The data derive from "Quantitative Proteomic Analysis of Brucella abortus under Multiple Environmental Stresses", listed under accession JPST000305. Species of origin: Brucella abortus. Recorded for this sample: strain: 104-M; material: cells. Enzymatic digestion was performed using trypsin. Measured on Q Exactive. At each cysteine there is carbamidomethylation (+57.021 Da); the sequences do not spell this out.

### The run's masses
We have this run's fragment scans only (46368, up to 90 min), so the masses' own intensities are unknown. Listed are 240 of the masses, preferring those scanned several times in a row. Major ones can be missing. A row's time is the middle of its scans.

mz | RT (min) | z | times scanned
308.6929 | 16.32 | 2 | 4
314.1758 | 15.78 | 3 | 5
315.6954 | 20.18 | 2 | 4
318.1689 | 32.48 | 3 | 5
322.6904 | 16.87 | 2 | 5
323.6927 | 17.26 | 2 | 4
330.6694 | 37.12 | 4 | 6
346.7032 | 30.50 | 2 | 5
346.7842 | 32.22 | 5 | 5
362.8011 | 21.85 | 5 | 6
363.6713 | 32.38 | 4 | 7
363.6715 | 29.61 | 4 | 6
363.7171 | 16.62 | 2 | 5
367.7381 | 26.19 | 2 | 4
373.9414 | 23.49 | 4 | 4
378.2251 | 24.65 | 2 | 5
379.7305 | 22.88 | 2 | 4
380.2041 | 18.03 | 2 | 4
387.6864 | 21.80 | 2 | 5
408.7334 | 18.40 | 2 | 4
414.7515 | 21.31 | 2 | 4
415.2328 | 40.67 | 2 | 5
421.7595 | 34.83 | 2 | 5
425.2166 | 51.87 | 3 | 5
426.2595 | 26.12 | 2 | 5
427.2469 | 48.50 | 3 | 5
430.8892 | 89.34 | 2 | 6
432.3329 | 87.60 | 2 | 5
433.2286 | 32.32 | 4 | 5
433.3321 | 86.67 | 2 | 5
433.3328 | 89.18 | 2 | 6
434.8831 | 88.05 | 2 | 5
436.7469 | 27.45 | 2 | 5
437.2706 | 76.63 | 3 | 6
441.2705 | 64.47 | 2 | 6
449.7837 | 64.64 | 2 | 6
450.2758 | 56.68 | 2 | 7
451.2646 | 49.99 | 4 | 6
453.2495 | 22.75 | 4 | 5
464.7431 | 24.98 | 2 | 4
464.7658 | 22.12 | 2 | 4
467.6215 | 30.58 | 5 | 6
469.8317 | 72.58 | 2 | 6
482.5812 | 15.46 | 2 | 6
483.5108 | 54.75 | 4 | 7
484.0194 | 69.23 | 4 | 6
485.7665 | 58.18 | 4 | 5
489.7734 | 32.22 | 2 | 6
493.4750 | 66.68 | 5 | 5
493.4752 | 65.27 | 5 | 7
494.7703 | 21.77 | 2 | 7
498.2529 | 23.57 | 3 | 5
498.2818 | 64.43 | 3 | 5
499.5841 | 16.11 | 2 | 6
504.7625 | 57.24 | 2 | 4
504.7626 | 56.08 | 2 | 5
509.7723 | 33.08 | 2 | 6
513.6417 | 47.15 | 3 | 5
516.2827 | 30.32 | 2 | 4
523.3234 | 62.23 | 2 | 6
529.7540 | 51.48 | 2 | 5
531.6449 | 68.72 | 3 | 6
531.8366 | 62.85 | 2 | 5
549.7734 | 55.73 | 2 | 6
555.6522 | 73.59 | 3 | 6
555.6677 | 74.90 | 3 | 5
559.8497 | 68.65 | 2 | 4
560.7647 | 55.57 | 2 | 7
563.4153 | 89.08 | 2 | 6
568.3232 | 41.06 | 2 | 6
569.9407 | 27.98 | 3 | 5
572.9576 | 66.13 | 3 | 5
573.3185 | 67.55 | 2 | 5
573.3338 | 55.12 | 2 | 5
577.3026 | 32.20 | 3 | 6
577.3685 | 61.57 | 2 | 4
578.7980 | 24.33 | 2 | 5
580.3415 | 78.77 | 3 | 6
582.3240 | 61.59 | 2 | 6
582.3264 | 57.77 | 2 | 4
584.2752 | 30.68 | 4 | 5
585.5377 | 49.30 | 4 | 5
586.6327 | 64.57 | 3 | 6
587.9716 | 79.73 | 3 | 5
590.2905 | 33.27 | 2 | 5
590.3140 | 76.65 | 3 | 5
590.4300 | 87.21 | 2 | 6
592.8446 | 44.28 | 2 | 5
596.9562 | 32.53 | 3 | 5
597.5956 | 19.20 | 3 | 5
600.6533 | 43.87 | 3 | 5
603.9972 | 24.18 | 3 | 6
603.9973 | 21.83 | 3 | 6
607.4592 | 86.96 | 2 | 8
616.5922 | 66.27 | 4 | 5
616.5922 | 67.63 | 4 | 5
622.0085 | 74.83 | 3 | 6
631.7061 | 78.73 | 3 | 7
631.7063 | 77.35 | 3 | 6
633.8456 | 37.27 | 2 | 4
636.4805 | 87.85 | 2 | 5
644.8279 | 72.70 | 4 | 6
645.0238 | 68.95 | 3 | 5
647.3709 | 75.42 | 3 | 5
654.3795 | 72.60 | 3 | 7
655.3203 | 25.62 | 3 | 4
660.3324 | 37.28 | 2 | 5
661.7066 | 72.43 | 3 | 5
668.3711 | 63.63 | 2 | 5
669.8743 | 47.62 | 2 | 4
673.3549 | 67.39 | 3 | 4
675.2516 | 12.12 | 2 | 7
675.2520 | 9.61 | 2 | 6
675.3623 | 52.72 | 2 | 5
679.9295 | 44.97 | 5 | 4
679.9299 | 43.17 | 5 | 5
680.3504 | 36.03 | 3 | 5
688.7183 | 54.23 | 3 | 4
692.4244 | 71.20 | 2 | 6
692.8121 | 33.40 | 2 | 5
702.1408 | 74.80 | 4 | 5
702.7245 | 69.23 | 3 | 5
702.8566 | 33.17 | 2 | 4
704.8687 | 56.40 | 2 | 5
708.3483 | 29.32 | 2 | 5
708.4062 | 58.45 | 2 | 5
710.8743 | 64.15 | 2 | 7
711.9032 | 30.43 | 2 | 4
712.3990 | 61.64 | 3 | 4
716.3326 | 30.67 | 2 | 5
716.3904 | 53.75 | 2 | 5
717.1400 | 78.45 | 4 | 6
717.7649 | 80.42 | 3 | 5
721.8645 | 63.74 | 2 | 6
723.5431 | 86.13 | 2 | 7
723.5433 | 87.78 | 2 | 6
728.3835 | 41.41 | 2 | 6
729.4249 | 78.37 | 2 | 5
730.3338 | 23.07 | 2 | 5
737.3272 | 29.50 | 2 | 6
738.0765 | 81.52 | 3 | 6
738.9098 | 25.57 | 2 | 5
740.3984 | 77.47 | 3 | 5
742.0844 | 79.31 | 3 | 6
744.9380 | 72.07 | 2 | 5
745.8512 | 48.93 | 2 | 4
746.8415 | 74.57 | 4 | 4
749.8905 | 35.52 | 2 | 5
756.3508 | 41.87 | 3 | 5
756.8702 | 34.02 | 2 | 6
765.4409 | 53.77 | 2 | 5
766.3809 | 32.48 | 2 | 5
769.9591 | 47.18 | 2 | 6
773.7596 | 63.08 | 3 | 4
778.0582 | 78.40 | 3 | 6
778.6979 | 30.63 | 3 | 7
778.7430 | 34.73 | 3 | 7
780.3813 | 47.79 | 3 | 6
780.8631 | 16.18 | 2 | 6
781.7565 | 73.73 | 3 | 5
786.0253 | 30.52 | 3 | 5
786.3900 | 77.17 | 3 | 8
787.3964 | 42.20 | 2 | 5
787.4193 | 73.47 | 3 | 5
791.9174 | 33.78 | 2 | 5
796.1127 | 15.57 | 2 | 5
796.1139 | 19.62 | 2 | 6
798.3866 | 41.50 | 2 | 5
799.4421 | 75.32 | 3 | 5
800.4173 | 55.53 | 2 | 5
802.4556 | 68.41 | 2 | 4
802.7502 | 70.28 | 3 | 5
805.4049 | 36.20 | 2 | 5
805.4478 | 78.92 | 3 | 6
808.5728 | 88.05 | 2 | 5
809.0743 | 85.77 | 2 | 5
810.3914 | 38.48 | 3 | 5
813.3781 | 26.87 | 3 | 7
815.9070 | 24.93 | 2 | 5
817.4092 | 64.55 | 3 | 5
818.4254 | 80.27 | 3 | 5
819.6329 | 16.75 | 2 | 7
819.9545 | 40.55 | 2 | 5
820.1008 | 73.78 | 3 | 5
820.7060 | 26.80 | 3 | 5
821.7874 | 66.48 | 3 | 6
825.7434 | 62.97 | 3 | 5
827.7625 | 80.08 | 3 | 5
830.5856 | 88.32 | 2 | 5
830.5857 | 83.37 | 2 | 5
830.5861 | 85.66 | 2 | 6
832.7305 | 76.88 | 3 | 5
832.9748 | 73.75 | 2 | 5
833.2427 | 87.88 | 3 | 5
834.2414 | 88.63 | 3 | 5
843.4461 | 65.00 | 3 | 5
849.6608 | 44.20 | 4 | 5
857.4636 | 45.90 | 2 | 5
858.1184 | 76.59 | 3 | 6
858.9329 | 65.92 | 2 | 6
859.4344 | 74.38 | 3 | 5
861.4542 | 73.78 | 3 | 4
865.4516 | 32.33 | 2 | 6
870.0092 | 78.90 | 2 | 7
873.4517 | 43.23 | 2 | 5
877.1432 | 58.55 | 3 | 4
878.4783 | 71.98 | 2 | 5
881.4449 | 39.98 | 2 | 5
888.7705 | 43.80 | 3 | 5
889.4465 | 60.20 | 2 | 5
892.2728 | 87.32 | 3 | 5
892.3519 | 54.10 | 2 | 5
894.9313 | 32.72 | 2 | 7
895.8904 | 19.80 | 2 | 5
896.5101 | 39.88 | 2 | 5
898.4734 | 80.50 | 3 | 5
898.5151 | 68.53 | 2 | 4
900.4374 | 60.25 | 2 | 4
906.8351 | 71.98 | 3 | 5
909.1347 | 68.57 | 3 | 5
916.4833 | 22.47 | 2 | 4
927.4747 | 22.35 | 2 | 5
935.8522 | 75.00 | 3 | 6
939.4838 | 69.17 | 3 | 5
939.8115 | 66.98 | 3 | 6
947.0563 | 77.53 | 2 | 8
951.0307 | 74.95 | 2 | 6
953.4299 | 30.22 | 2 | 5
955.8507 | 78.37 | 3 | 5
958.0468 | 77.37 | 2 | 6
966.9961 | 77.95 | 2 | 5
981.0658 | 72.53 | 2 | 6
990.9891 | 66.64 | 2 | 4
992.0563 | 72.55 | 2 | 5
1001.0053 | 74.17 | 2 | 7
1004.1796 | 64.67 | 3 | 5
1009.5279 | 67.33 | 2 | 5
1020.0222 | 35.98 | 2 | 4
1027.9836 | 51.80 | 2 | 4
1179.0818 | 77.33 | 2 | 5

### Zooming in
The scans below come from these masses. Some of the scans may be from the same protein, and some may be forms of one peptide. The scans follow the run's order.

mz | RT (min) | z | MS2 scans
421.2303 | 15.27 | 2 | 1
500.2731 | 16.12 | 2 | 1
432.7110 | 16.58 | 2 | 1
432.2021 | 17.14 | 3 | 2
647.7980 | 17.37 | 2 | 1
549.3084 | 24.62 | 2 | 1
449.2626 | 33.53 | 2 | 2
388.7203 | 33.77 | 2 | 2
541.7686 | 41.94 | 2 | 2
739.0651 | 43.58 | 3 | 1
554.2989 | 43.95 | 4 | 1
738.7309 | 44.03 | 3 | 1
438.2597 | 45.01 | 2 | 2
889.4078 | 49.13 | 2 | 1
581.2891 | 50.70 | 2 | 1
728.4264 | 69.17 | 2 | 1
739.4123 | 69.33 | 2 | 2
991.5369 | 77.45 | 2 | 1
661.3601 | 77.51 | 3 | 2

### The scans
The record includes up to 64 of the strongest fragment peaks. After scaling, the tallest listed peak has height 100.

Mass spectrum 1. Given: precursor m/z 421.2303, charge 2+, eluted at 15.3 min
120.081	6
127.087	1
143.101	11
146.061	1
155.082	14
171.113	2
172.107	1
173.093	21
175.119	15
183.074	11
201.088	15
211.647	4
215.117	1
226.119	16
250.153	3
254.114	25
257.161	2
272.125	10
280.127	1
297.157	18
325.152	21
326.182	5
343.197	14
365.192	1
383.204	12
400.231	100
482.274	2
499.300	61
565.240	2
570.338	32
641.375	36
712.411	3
Best match: EAAAVGPAR
Probability correct: 99%
Assignments:
127.087: internal-GP-CO
155.082: internal-GP
171.113: internal-AV
173.093: a_2
175.119: y_1
183.074: b_2-H2O
201.088: b_2
226.119: internal-GPA
250.153: y_5^2+
254.114: b_3-H2O
272.125: b_3
325.152: b_4-H2O
326.182: y_3-NH3
383.204: y_4-NH3
400.231: y_4
482.274: y_5-NH3
499.300: y_5
570.338: y_6
641.375: y_7
712.411: y_8

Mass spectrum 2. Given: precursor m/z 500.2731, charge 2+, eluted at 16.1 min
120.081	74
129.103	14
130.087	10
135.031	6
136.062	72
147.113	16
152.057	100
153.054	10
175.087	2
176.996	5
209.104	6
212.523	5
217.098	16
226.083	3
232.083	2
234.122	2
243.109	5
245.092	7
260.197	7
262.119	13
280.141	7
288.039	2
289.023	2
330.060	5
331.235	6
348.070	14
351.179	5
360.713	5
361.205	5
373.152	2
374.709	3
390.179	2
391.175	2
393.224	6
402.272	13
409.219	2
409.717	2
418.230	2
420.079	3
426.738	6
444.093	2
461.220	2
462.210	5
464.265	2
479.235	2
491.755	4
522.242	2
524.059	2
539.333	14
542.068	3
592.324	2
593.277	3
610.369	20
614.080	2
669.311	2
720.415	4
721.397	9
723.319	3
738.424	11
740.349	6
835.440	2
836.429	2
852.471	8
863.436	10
Best match: FNQAHAALK
Probability correct: 99%
Assignments:
120.081: immonium F
129.103: y_1-H2O
130.087: y_1-NH3
147.113: y_1
209.104: internal-AH
234.122: a_2
243.109: internal-NQ
245.092: b_2-NH3
260.197: y_2
262.119: b_2
280.141: internal-AHA
331.235: y_3
351.179: internal-AHAA
361.205: y_7-NH3^2+
373.152: b_3-NH3
390.179: b_3
393.224: internal-HAAL
402.272: y_4
418.230: y_8-NH3^2+
426.738: y_8^2+
461.220: b_4
491.755: prec-NH3^2+
539.333: y_5
610.369: y_6
669.311: b_6
721.397: y_7-NH3
723.319: b_7-NH3
738.424: y_7
740.349: b_7
835.440: y_8-NH3
852.471: y_8

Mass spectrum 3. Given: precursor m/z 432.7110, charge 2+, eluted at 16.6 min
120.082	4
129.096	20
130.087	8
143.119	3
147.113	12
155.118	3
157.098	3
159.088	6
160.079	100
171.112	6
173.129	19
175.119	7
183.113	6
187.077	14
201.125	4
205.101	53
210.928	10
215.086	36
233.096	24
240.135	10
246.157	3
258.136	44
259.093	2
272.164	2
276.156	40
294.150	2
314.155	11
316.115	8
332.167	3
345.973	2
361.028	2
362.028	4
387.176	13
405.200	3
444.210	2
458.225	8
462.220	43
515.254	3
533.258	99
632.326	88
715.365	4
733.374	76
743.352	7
Best match: MTVAGEEK
Probability correct: 99%
Assignments:
130.087: y_1-NH3
143.119: internal-VA-CO
147.113: y_1
171.112: internal-VA
173.129: internal-TV-CO
183.113: internal-TV-H2O
201.125: internal-TV
205.101: a_2
215.086: b_2-H2O
233.096: b_2
259.093: internal-EE
276.156: y_2
314.155: b_3-H2O
316.115: internal-GEE
332.167: b_3
405.200: y_3
444.210: y_4-H2O
462.220: y_4
533.258: y_5
632.326: y_6
715.365: y_7-H2O
733.374: y_7

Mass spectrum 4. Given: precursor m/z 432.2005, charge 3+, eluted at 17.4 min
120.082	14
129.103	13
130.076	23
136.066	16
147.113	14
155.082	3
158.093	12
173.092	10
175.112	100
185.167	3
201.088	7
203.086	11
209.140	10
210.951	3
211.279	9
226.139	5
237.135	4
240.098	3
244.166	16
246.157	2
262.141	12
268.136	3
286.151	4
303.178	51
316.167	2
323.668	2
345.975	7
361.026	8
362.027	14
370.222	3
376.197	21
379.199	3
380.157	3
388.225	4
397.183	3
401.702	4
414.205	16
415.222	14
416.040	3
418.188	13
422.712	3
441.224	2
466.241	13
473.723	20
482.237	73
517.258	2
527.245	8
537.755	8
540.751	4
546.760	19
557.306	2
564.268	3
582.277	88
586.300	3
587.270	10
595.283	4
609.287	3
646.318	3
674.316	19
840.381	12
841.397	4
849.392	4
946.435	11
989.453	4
Best match: MAEPDREYQR
Probability correct: 99%
Assignments:
158.093: y_1-NH3
173.092: internal-AE-CO
201.088: internal-AE
203.086: b_2
286.151: y_2-NH3
303.178: y_2
376.197: y_5^2+
466.241: y_3
473.723: y_7-NH3^2+
482.237: y_7^2+
537.755: y_8-H2O^2+
546.760: y_8^2+
582.277: y_9^2+
595.283: y_4
849.392: y_6-NH3
946.435: y_7-NH3

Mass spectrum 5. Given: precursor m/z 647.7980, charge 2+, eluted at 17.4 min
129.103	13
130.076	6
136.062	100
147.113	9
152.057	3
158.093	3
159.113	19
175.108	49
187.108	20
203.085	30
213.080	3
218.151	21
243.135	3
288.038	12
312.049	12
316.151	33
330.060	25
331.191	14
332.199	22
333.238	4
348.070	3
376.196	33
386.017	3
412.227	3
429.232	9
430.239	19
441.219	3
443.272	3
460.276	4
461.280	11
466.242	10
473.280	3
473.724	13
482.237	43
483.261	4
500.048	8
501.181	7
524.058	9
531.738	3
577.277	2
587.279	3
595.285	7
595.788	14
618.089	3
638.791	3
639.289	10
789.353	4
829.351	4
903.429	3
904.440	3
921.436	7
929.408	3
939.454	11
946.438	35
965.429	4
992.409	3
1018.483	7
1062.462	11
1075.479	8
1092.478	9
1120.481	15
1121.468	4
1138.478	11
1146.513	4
Same neutral mass as scan 4, at another charge and at about the same time. Shared peaks include that scan's b_2, y_3, y_4, y_5^2+ and y_7^2+.
Best match: MAEPDREYQR
Probability correct: 99%
Assignments:
158.093: y_1-NH3
203.085: b_2
376.196: y_5^2+
466.242: y_3
473.724: y_7-NH3^2+
482.237: y_7^2+
577.277: y_4-H2O
595.285: y_4
638.791: prec-H2O^2+
639.289: prec-NH3^2+
789.353: internal-PDREYQ
829.351: b_7
946.438: y_7-NH3
992.409: b_8
1075.479: y_8-NH3
1092.478: a_9
1120.481: b_9
1146.513: y_9-NH3

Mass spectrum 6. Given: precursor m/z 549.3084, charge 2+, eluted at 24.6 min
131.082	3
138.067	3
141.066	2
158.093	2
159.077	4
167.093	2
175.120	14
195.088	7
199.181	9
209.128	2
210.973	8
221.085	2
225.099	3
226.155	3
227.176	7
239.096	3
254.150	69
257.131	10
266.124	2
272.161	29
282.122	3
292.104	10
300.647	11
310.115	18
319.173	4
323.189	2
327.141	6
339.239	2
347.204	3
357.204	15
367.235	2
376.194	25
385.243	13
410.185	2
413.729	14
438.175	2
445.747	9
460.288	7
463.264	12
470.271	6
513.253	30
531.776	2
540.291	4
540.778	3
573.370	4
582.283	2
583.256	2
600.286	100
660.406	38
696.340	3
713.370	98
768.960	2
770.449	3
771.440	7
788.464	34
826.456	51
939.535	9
Best match: GTLLLSHGGSR
Probability correct: 99%
Assignments:
131.082: a_2
141.066: b_2-H2O
158.093: y_1-NH3
159.077: b_2
167.093: internal-HG-CO
175.120: y_1
195.088: internal-HG
199.181: internal-LL-CO
225.099: internal-SH
227.176: internal-LL
254.150: b_3-H2O
257.131: y_5^2+
272.161: b_3
282.122: internal-SHG
300.647: y_6^2+
319.173: y_3
367.235: b_4-H2O
376.194: y_4
385.243: b_4
413.729: y_8^2+
470.271: y_9^2+
513.253: y_5
583.256: y_6-NH3
600.286: y_6
696.340: y_7-NH3
713.370: y_7
826.456: y_8
939.535: y_9
Another precursor seems to contribute: DGHQSLLATR (2+, m/z 549.29): b_3 310.115, y_3 347.204, b_4 438.175, y_4 460.288, y_5 573.370, y_6 660.406, y_7 788.464

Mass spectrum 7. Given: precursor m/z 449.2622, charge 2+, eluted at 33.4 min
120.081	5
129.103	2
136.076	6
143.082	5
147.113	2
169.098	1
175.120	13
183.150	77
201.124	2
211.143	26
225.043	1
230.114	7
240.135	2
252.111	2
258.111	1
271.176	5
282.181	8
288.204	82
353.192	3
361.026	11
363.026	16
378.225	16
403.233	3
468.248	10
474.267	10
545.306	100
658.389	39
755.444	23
Best match: AAPIAADLR
Probability correct: 99%
Assignments:
143.082: b_2
169.098: internal-AP
175.120: y_1
183.150: internal-PI-CO
211.143: internal-PI
240.135: b_3
258.111: internal-AAD
271.176: y_2-NH3
282.181: internal-API
288.204: y_2
378.225: y_7^2+
403.233: y_3
468.248: internal-PIAAD
474.267: y_4
545.306: y_5
658.389: y_6
755.444: y_7

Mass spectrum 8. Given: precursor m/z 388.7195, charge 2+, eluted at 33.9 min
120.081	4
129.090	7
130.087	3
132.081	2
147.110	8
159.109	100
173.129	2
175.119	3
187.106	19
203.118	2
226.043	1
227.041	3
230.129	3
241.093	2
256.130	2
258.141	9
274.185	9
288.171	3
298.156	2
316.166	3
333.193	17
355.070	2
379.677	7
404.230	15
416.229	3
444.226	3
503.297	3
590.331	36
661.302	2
Best match: SVSVAWK
Probability correct: 99%
Assignments:
130.087: y_1-NH3
147.110: y_1
187.106: b_2
256.130: b_3-H2O
316.166: y_2-NH3
333.193: y_2
404.230: y_3
444.226: internal-SVAW
503.297: y_4
590.331: y_5

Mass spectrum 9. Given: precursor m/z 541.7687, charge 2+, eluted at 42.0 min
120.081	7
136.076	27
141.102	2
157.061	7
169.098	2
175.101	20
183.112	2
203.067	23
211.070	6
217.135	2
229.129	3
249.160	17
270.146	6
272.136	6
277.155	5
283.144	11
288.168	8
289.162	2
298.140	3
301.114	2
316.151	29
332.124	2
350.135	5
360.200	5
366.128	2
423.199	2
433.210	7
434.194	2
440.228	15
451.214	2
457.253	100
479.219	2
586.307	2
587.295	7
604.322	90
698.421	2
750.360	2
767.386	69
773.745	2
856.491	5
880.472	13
Best match: SDLYFPANR
Probability correct: 99%
Assignments:
120.081: immonium F
136.076: immonium Y
141.102: internal-PA-CO
169.098: internal-PA
203.067: b_2
229.129: y_4^2+
249.160: internal-LY-CO
272.136: y_2-NH3
277.155: internal-LY
289.162: y_2
298.140: b_3-H2O
316.151: b_3
360.200: y_3
440.228: y_4-NH3
457.253: y_4
479.219: b_4
587.295: y_5-NH3
604.322: y_5
750.360: y_6-NH3
767.386: y_6
880.472: y_7

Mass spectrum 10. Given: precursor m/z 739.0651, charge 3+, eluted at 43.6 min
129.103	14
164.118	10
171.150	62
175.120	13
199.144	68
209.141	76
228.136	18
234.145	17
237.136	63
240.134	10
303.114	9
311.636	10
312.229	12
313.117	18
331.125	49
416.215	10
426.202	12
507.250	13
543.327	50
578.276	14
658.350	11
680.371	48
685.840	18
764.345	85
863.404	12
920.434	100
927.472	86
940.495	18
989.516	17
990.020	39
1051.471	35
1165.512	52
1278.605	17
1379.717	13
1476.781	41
Best match: HVMLEKPPGATISEVHALER via the M+1 peak
Probability correct: 80%
Assignments:
175.120: y_1
209.141: a_2
237.136: b_2
940.495: y_8
989.516: b_9
1379.717: y_13
1476.781: y_14

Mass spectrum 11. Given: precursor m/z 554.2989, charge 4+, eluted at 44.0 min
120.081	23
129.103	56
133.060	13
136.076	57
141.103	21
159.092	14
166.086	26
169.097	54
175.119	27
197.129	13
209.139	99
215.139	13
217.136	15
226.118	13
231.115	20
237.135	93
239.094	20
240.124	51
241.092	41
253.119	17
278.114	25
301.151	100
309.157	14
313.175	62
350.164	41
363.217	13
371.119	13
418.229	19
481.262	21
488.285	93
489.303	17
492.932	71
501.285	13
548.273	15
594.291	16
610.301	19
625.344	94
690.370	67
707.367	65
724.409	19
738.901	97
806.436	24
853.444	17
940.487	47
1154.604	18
Best match: HVMLEKPPGATISEVHALER
Probability correct: 99%
Assignments:
175.119: y_1
197.129: internal-TI-H2O
209.139: a_2
215.139: internal-TI
226.118: internal-PGA
231.115: internal-VM
237.135: b_2
313.175: y_5^2+
350.164: b_3-H2O
418.229: b_7^2+
481.262: b_4
488.285: y_4
492.932: y_14^3+
610.301: b_5
625.344: y_5
690.370: y_13^2+
724.409: y_6
738.901: y_14^2+
853.444: y_7
940.487: y_8
1154.604: y_10

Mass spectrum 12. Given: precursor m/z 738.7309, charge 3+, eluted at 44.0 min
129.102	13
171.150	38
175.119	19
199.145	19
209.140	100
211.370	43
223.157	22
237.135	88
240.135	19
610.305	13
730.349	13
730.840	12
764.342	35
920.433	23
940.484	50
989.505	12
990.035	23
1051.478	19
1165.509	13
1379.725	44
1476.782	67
Same neutral mass as scan 11, in a different charge state and at about the same time. Recurring here: scan 11's b_2, b_5, y_1 and y_8.
Best match: HVMLEKPPGATISEVHALER
Probability correct: 90%
Assignments:
175.119: y_1
209.140: a_2
237.135: b_2
610.305: b_5
940.484: y_8
1379.725: y_13
1476.782: y_14
Another precursor seems to contribute: VVLNMGVGEATGDSK (2+, m/z 738.87): b_2 199.145, y_8 764.342, y_10 920.433, y_11 1051.478, y_12 1165.509

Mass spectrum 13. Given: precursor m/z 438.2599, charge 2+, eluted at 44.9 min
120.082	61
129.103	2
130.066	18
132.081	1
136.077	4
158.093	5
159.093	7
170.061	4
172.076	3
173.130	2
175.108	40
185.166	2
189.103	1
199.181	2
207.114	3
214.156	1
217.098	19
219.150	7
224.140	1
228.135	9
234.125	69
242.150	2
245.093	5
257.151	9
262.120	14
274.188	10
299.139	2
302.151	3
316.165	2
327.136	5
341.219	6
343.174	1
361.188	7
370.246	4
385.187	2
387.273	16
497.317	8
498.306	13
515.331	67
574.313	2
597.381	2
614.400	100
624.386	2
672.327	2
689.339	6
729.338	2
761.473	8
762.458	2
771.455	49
Best match: NFVQLVR
Probability correct: 99%
Assignments:
120.082: immonium F
158.093: y_1-NH3
214.156: internal-QL-CO
228.135: internal-VQ
234.125: a_2
242.150: internal-QL
245.093: b_2-NH3
262.120: b_2
274.188: y_2
341.219: internal-VQL
343.174: b_3-H2O
361.188: b_3
370.246: y_3-NH3
387.273: y_3
497.317: y_4-H2O
498.306: y_4-NH3
515.331: y_4
614.400: y_5
761.473: y_6

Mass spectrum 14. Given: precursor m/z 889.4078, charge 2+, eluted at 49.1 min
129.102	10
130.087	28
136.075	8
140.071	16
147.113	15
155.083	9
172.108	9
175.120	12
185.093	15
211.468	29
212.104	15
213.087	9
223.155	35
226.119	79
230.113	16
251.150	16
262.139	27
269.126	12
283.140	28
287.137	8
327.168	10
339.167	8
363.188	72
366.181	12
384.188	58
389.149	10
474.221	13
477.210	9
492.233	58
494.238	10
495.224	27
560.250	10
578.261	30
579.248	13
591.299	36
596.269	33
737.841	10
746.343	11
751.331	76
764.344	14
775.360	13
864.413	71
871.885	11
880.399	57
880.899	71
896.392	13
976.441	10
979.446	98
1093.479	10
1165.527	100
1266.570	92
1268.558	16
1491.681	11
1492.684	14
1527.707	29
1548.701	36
Best match: QTGPQTWDICVETDK
Probability correct: 99%
Assignments:
129.102: y_1-H2O
130.087: y_1-NH3
147.113: y_1
155.083: internal-GP
212.104: b_2-H2O
213.087: b_2-NH3
226.119: internal-PQ
230.113: b_2
262.139: y_2
269.126: b_3-H2O
283.140: internal-GPQ
287.137: b_3
327.168: internal-PQT
363.188: y_3
366.181: b_4-H2O
384.188: b_4
389.149: internal-DIC
474.221: y_4-H2O
492.233: y_4
494.238: b_5-H2O
495.224: b_5-NH3
591.299: y_5
596.269: b_6-NH3
737.841: y_12-NH3^2+
746.343: y_12^2+
751.331: y_6
864.413: y_7
880.399: prec-H2O^2+
880.899: prec-NH3^2+
896.392: b_8-H2O
979.446: y_8
1165.527: y_9
1266.570: y_10
1491.681: y_12
1492.684: y_12 isotope
1548.701: y_13

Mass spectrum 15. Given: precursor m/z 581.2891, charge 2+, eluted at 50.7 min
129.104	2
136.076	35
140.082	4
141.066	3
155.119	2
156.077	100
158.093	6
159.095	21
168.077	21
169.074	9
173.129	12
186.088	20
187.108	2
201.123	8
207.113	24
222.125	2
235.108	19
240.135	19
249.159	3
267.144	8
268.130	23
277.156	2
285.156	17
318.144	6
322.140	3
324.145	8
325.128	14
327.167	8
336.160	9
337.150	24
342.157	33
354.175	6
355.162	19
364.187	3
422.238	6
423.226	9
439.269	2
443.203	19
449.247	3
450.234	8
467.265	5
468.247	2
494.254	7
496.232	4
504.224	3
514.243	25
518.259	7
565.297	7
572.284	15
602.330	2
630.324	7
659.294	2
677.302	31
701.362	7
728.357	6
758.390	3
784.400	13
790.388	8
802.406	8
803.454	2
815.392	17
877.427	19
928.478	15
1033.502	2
Best match: QGVSLYATWH
Probability correct: 99%
Assignments:
136.076: immonium Y
156.077: y_1
158.093: a_2
159.095: immonium W
168.077: b_2-H2O
173.129: internal-SL-CO
186.088: b_2
187.108: internal-VS
201.123: internal-SL
207.113: internal-YA-CO
235.108: internal-YA
249.159: internal-LY-CO
267.144: b_3-H2O
268.130: b_3-NH3
277.156: internal-LY
285.156: b_3
324.145: y_2-H2O
342.157: y_2
354.175: b_4-H2O
355.162: b_4-NH3
364.187: internal-SLY
443.203: y_3
467.265: b_5-H2O
468.247: b_5-NH3
496.232: y_4-H2O
514.243: y_4
572.284: prec-H2O^2+
630.324: b_6-H2O
659.294: y_5-H2O
677.302: y_5
701.362: b_7-H2O
790.388: y_6
802.406: b_8-H2O
877.427: y_7
1033.502: y_9

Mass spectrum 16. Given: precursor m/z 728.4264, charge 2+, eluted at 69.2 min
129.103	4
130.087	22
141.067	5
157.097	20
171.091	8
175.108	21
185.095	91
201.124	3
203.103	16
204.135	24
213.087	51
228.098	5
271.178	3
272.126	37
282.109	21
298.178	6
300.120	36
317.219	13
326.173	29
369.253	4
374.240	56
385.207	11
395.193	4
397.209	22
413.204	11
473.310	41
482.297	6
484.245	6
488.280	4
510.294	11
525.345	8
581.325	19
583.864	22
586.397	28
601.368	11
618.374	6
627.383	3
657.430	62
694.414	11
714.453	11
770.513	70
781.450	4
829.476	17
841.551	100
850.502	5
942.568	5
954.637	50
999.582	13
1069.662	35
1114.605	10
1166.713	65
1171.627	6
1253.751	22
Best match: TTSPDIALAIVGLGK
Probability correct: 99%
Assignments:
129.103: y_1-H2O
130.087: y_1-NH3
157.097: internal-VG
175.108: a_2
185.095: b_2-H2O
203.103: b_2
204.135: y_2
213.087: internal-PD
272.126: b_3-H2O
282.109: internal-SPD-H2O
300.120: internal-SPD
317.219: y_3
326.173: internal-PDI
369.253: internal-IALA
374.240: y_4
397.209: internal-PDIA
413.204: internal-SPDI
473.310: y_5
510.294: internal-PDIAL
583.864: y_12^2+
586.397: y_6
618.374: y_13-H2O^2+
627.383: y_13^2+
657.430: y_7
770.513: y_8
841.551: y_9
954.637: y_10
1069.662: y_11
1166.713: y_12
1253.751: y_13

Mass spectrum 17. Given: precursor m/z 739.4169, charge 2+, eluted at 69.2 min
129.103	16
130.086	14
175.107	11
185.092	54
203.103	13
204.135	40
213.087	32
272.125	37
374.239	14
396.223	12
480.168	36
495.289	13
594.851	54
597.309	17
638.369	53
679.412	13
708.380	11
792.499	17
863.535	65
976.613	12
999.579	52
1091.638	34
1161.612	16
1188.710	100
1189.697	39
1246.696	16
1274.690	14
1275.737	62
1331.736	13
Best match: none found

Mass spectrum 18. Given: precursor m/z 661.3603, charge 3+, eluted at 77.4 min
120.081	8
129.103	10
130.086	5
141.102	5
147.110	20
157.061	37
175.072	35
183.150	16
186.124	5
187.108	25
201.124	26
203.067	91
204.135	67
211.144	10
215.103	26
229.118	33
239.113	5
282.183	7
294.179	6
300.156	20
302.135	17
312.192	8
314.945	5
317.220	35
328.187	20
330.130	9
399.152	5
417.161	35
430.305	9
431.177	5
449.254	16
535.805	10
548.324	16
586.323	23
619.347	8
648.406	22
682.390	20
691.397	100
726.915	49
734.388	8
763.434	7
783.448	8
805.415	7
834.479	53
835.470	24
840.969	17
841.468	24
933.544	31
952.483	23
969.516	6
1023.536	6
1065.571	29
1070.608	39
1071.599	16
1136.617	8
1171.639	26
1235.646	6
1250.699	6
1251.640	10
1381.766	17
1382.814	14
Best match: SDVDLAPLTHVADAFLLGK
Probability correct: 99%
Assignments:
120.081: immonium F
129.103: y_1-H2O
130.086: y_1-NH3
147.110: y_1
175.072: a_2
183.150: internal-PL-CO
186.124: y_2-H2O
187.108: y_2-NH3
201.124: internal-DL-CO
203.067: b_2
204.135: y_2
211.144: internal-PL
215.103: internal-DV
229.118: internal-DL
239.113: internal-TH
282.183: internal-LAP
294.179: internal-PLT-H2O
300.156: internal-DLA
302.135: b_3
312.192: internal-PLT
317.220: y_3
328.187: internal-VDL
330.130: internal-DVD
399.152: b_4-H2O
417.161: b_4
430.305: y_4
449.254: internal-PLTH
535.805: y_10^2+
548.324: internal-PLTHV
586.323: y_11^2+
648.406: y_6
682.390: y_13-H2O^2+
691.397: y_13^2+
726.915: y_14^2+
763.434: y_7
783.448: y_15^2+
834.479: y_8
840.969: y_16^2+
841.468: y_16^2+ isotope
933.544: y_9
1070.608: y_10
1171.639: y_11
1381.766: y_13

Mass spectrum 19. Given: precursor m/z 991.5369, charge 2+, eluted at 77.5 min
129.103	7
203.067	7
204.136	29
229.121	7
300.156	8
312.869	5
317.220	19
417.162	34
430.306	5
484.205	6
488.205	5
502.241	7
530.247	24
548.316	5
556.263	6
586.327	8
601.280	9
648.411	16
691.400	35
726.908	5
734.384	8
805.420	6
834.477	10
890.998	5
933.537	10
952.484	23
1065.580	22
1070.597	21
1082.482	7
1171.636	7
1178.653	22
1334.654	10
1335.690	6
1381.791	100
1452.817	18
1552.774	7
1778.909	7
The same neutral mass as scan 18, in a different charge state and at about the same time. The peaks in common include that scan's y_8, y_9, y_10, y_11, y_11^2+, y_13, y_13^2+ and y_14^2+.
Best match: SDVDLAPLTHVADAFLLGK
Probability correct: 99%
Assignments:
129.103: y_1-H2O
203.067: b_2
204.136: y_2
229.121: internal-DL
300.156: internal-DLA
317.220: y_3
417.162: b_4
430.306: y_4
530.247: b_5
548.316: internal-PLTHV
586.327: y_11^2+
601.280: b_6
648.411: y_6
691.400: y_13^2+
726.908: y_14^2+
834.477: y_8
933.537: y_9
1070.597: y_10
1171.636: y_11
1334.654: b_13
1381.791: y_13
1452.817: y_14
1552.774: b_15
1778.909: b_17

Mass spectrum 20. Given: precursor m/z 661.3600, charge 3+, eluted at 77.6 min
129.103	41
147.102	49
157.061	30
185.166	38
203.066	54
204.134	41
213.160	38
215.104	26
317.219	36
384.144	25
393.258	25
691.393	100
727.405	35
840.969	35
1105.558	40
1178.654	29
The same precursor as scan 18 and at about the same time. Shared peaks include that scan's b_2, y_2, y_3, y_13^2+ and y_16^2+.
Best match: SDVDLAPLTHVADAFLLGK
Probability correct: 90%
Assignments:
129.103: y_1-H2O
203.066: b_2
204.134: y_2
215.104: internal-DV
317.219: y_3
691.393: y_13^2+
840.969: y_16^2+

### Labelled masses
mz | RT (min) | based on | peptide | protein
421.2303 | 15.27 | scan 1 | EAAAVGPAR | D-galactose 1-dehydrogenase, hypothetical (Q579F8)
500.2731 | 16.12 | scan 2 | FNQAHAALK | D-galactose 1-dehydrogenase, hypothetical (Q579F8)
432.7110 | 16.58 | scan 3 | MTVAGEEK | D-galactose 1-dehydrogenase, hypothetical (Q579F8)
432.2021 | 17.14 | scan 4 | MAEPDREYQR | D-galactose 1-dehydrogenase, hypothetical (Q579F8)
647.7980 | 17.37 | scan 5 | MAEPDREYQR | D-galactose 1-dehydrogenase, hypothetical (Q579F8)
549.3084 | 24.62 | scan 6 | GTLLLSHGGSR | D-galactose 1-dehydrogenase, hypothetical (Q579F8)
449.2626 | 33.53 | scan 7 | AAPIAADLR | D-galactose 1-dehydrogenase, hypothetical (Q579F8)
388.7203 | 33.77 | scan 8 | SVSVAWK | D-galactose 1-dehydrogenase, hypothetical (Q579F8)
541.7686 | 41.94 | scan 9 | SDLYFPANR | D-galactose 1-dehydrogenase, hypothetical (Q579F8)
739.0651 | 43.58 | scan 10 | HVMLEKPPGATISEVHALER via the M+1 peak (uncertain) | D-galactose 1-dehydrogenase, hypothetical (Q579F8), if the peptide is right
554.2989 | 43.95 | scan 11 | HVMLEKPPGATISEVHALER | D-galactose 1-dehydrogenase, hypothetical (Q579F8)
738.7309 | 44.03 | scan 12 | HVMLEKPPGATISEVHALER | D-galactose 1-dehydrogenase, hypothetical (Q579F8)
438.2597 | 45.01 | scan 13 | NFVQLVR | D-galactose 1-dehydrogenase, hypothetical (Q579F8)
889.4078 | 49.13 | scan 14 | QTGPQTWDICVETDK | D-galactose 1-dehydrogenase, hypothetical (Q579F8)
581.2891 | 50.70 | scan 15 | QGVSLYATWH | D-galactose 1-dehydrogenase, hypothetical (Q579F8)
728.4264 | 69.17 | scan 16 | TTSPDIALAIVGLGK | D-galactose 1-dehydrogenase, hypothetical (Q579F8)
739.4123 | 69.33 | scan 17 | no label | -
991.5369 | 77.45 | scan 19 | SDVDLAPLTHVADAFLLGK | D-galactose 1-dehydrogenase, hypothetical (Q579F8)
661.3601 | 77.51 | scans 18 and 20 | SDVDLAPLTHVADAFLLGK | D-galactose 1-dehydrogenase, hypothetical (Q579F8)

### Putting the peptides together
- Scans 1, 2, 3, 4, 5, 6, 7, 8, 9, 11, 12, 13, 14, 15, 16, 18, 19 and 20: 14 peptides of D-galactose 1-dehydrogenase, hypothetical (BruAb2_0292, Q579F8). These scans cover residues 2-16, 76-84, 88-107, 112-121, 124-132, 142-148, 193-210, 227-270, 274-280 and 284-302 of its 311 residues. Scan 10 may belong here too.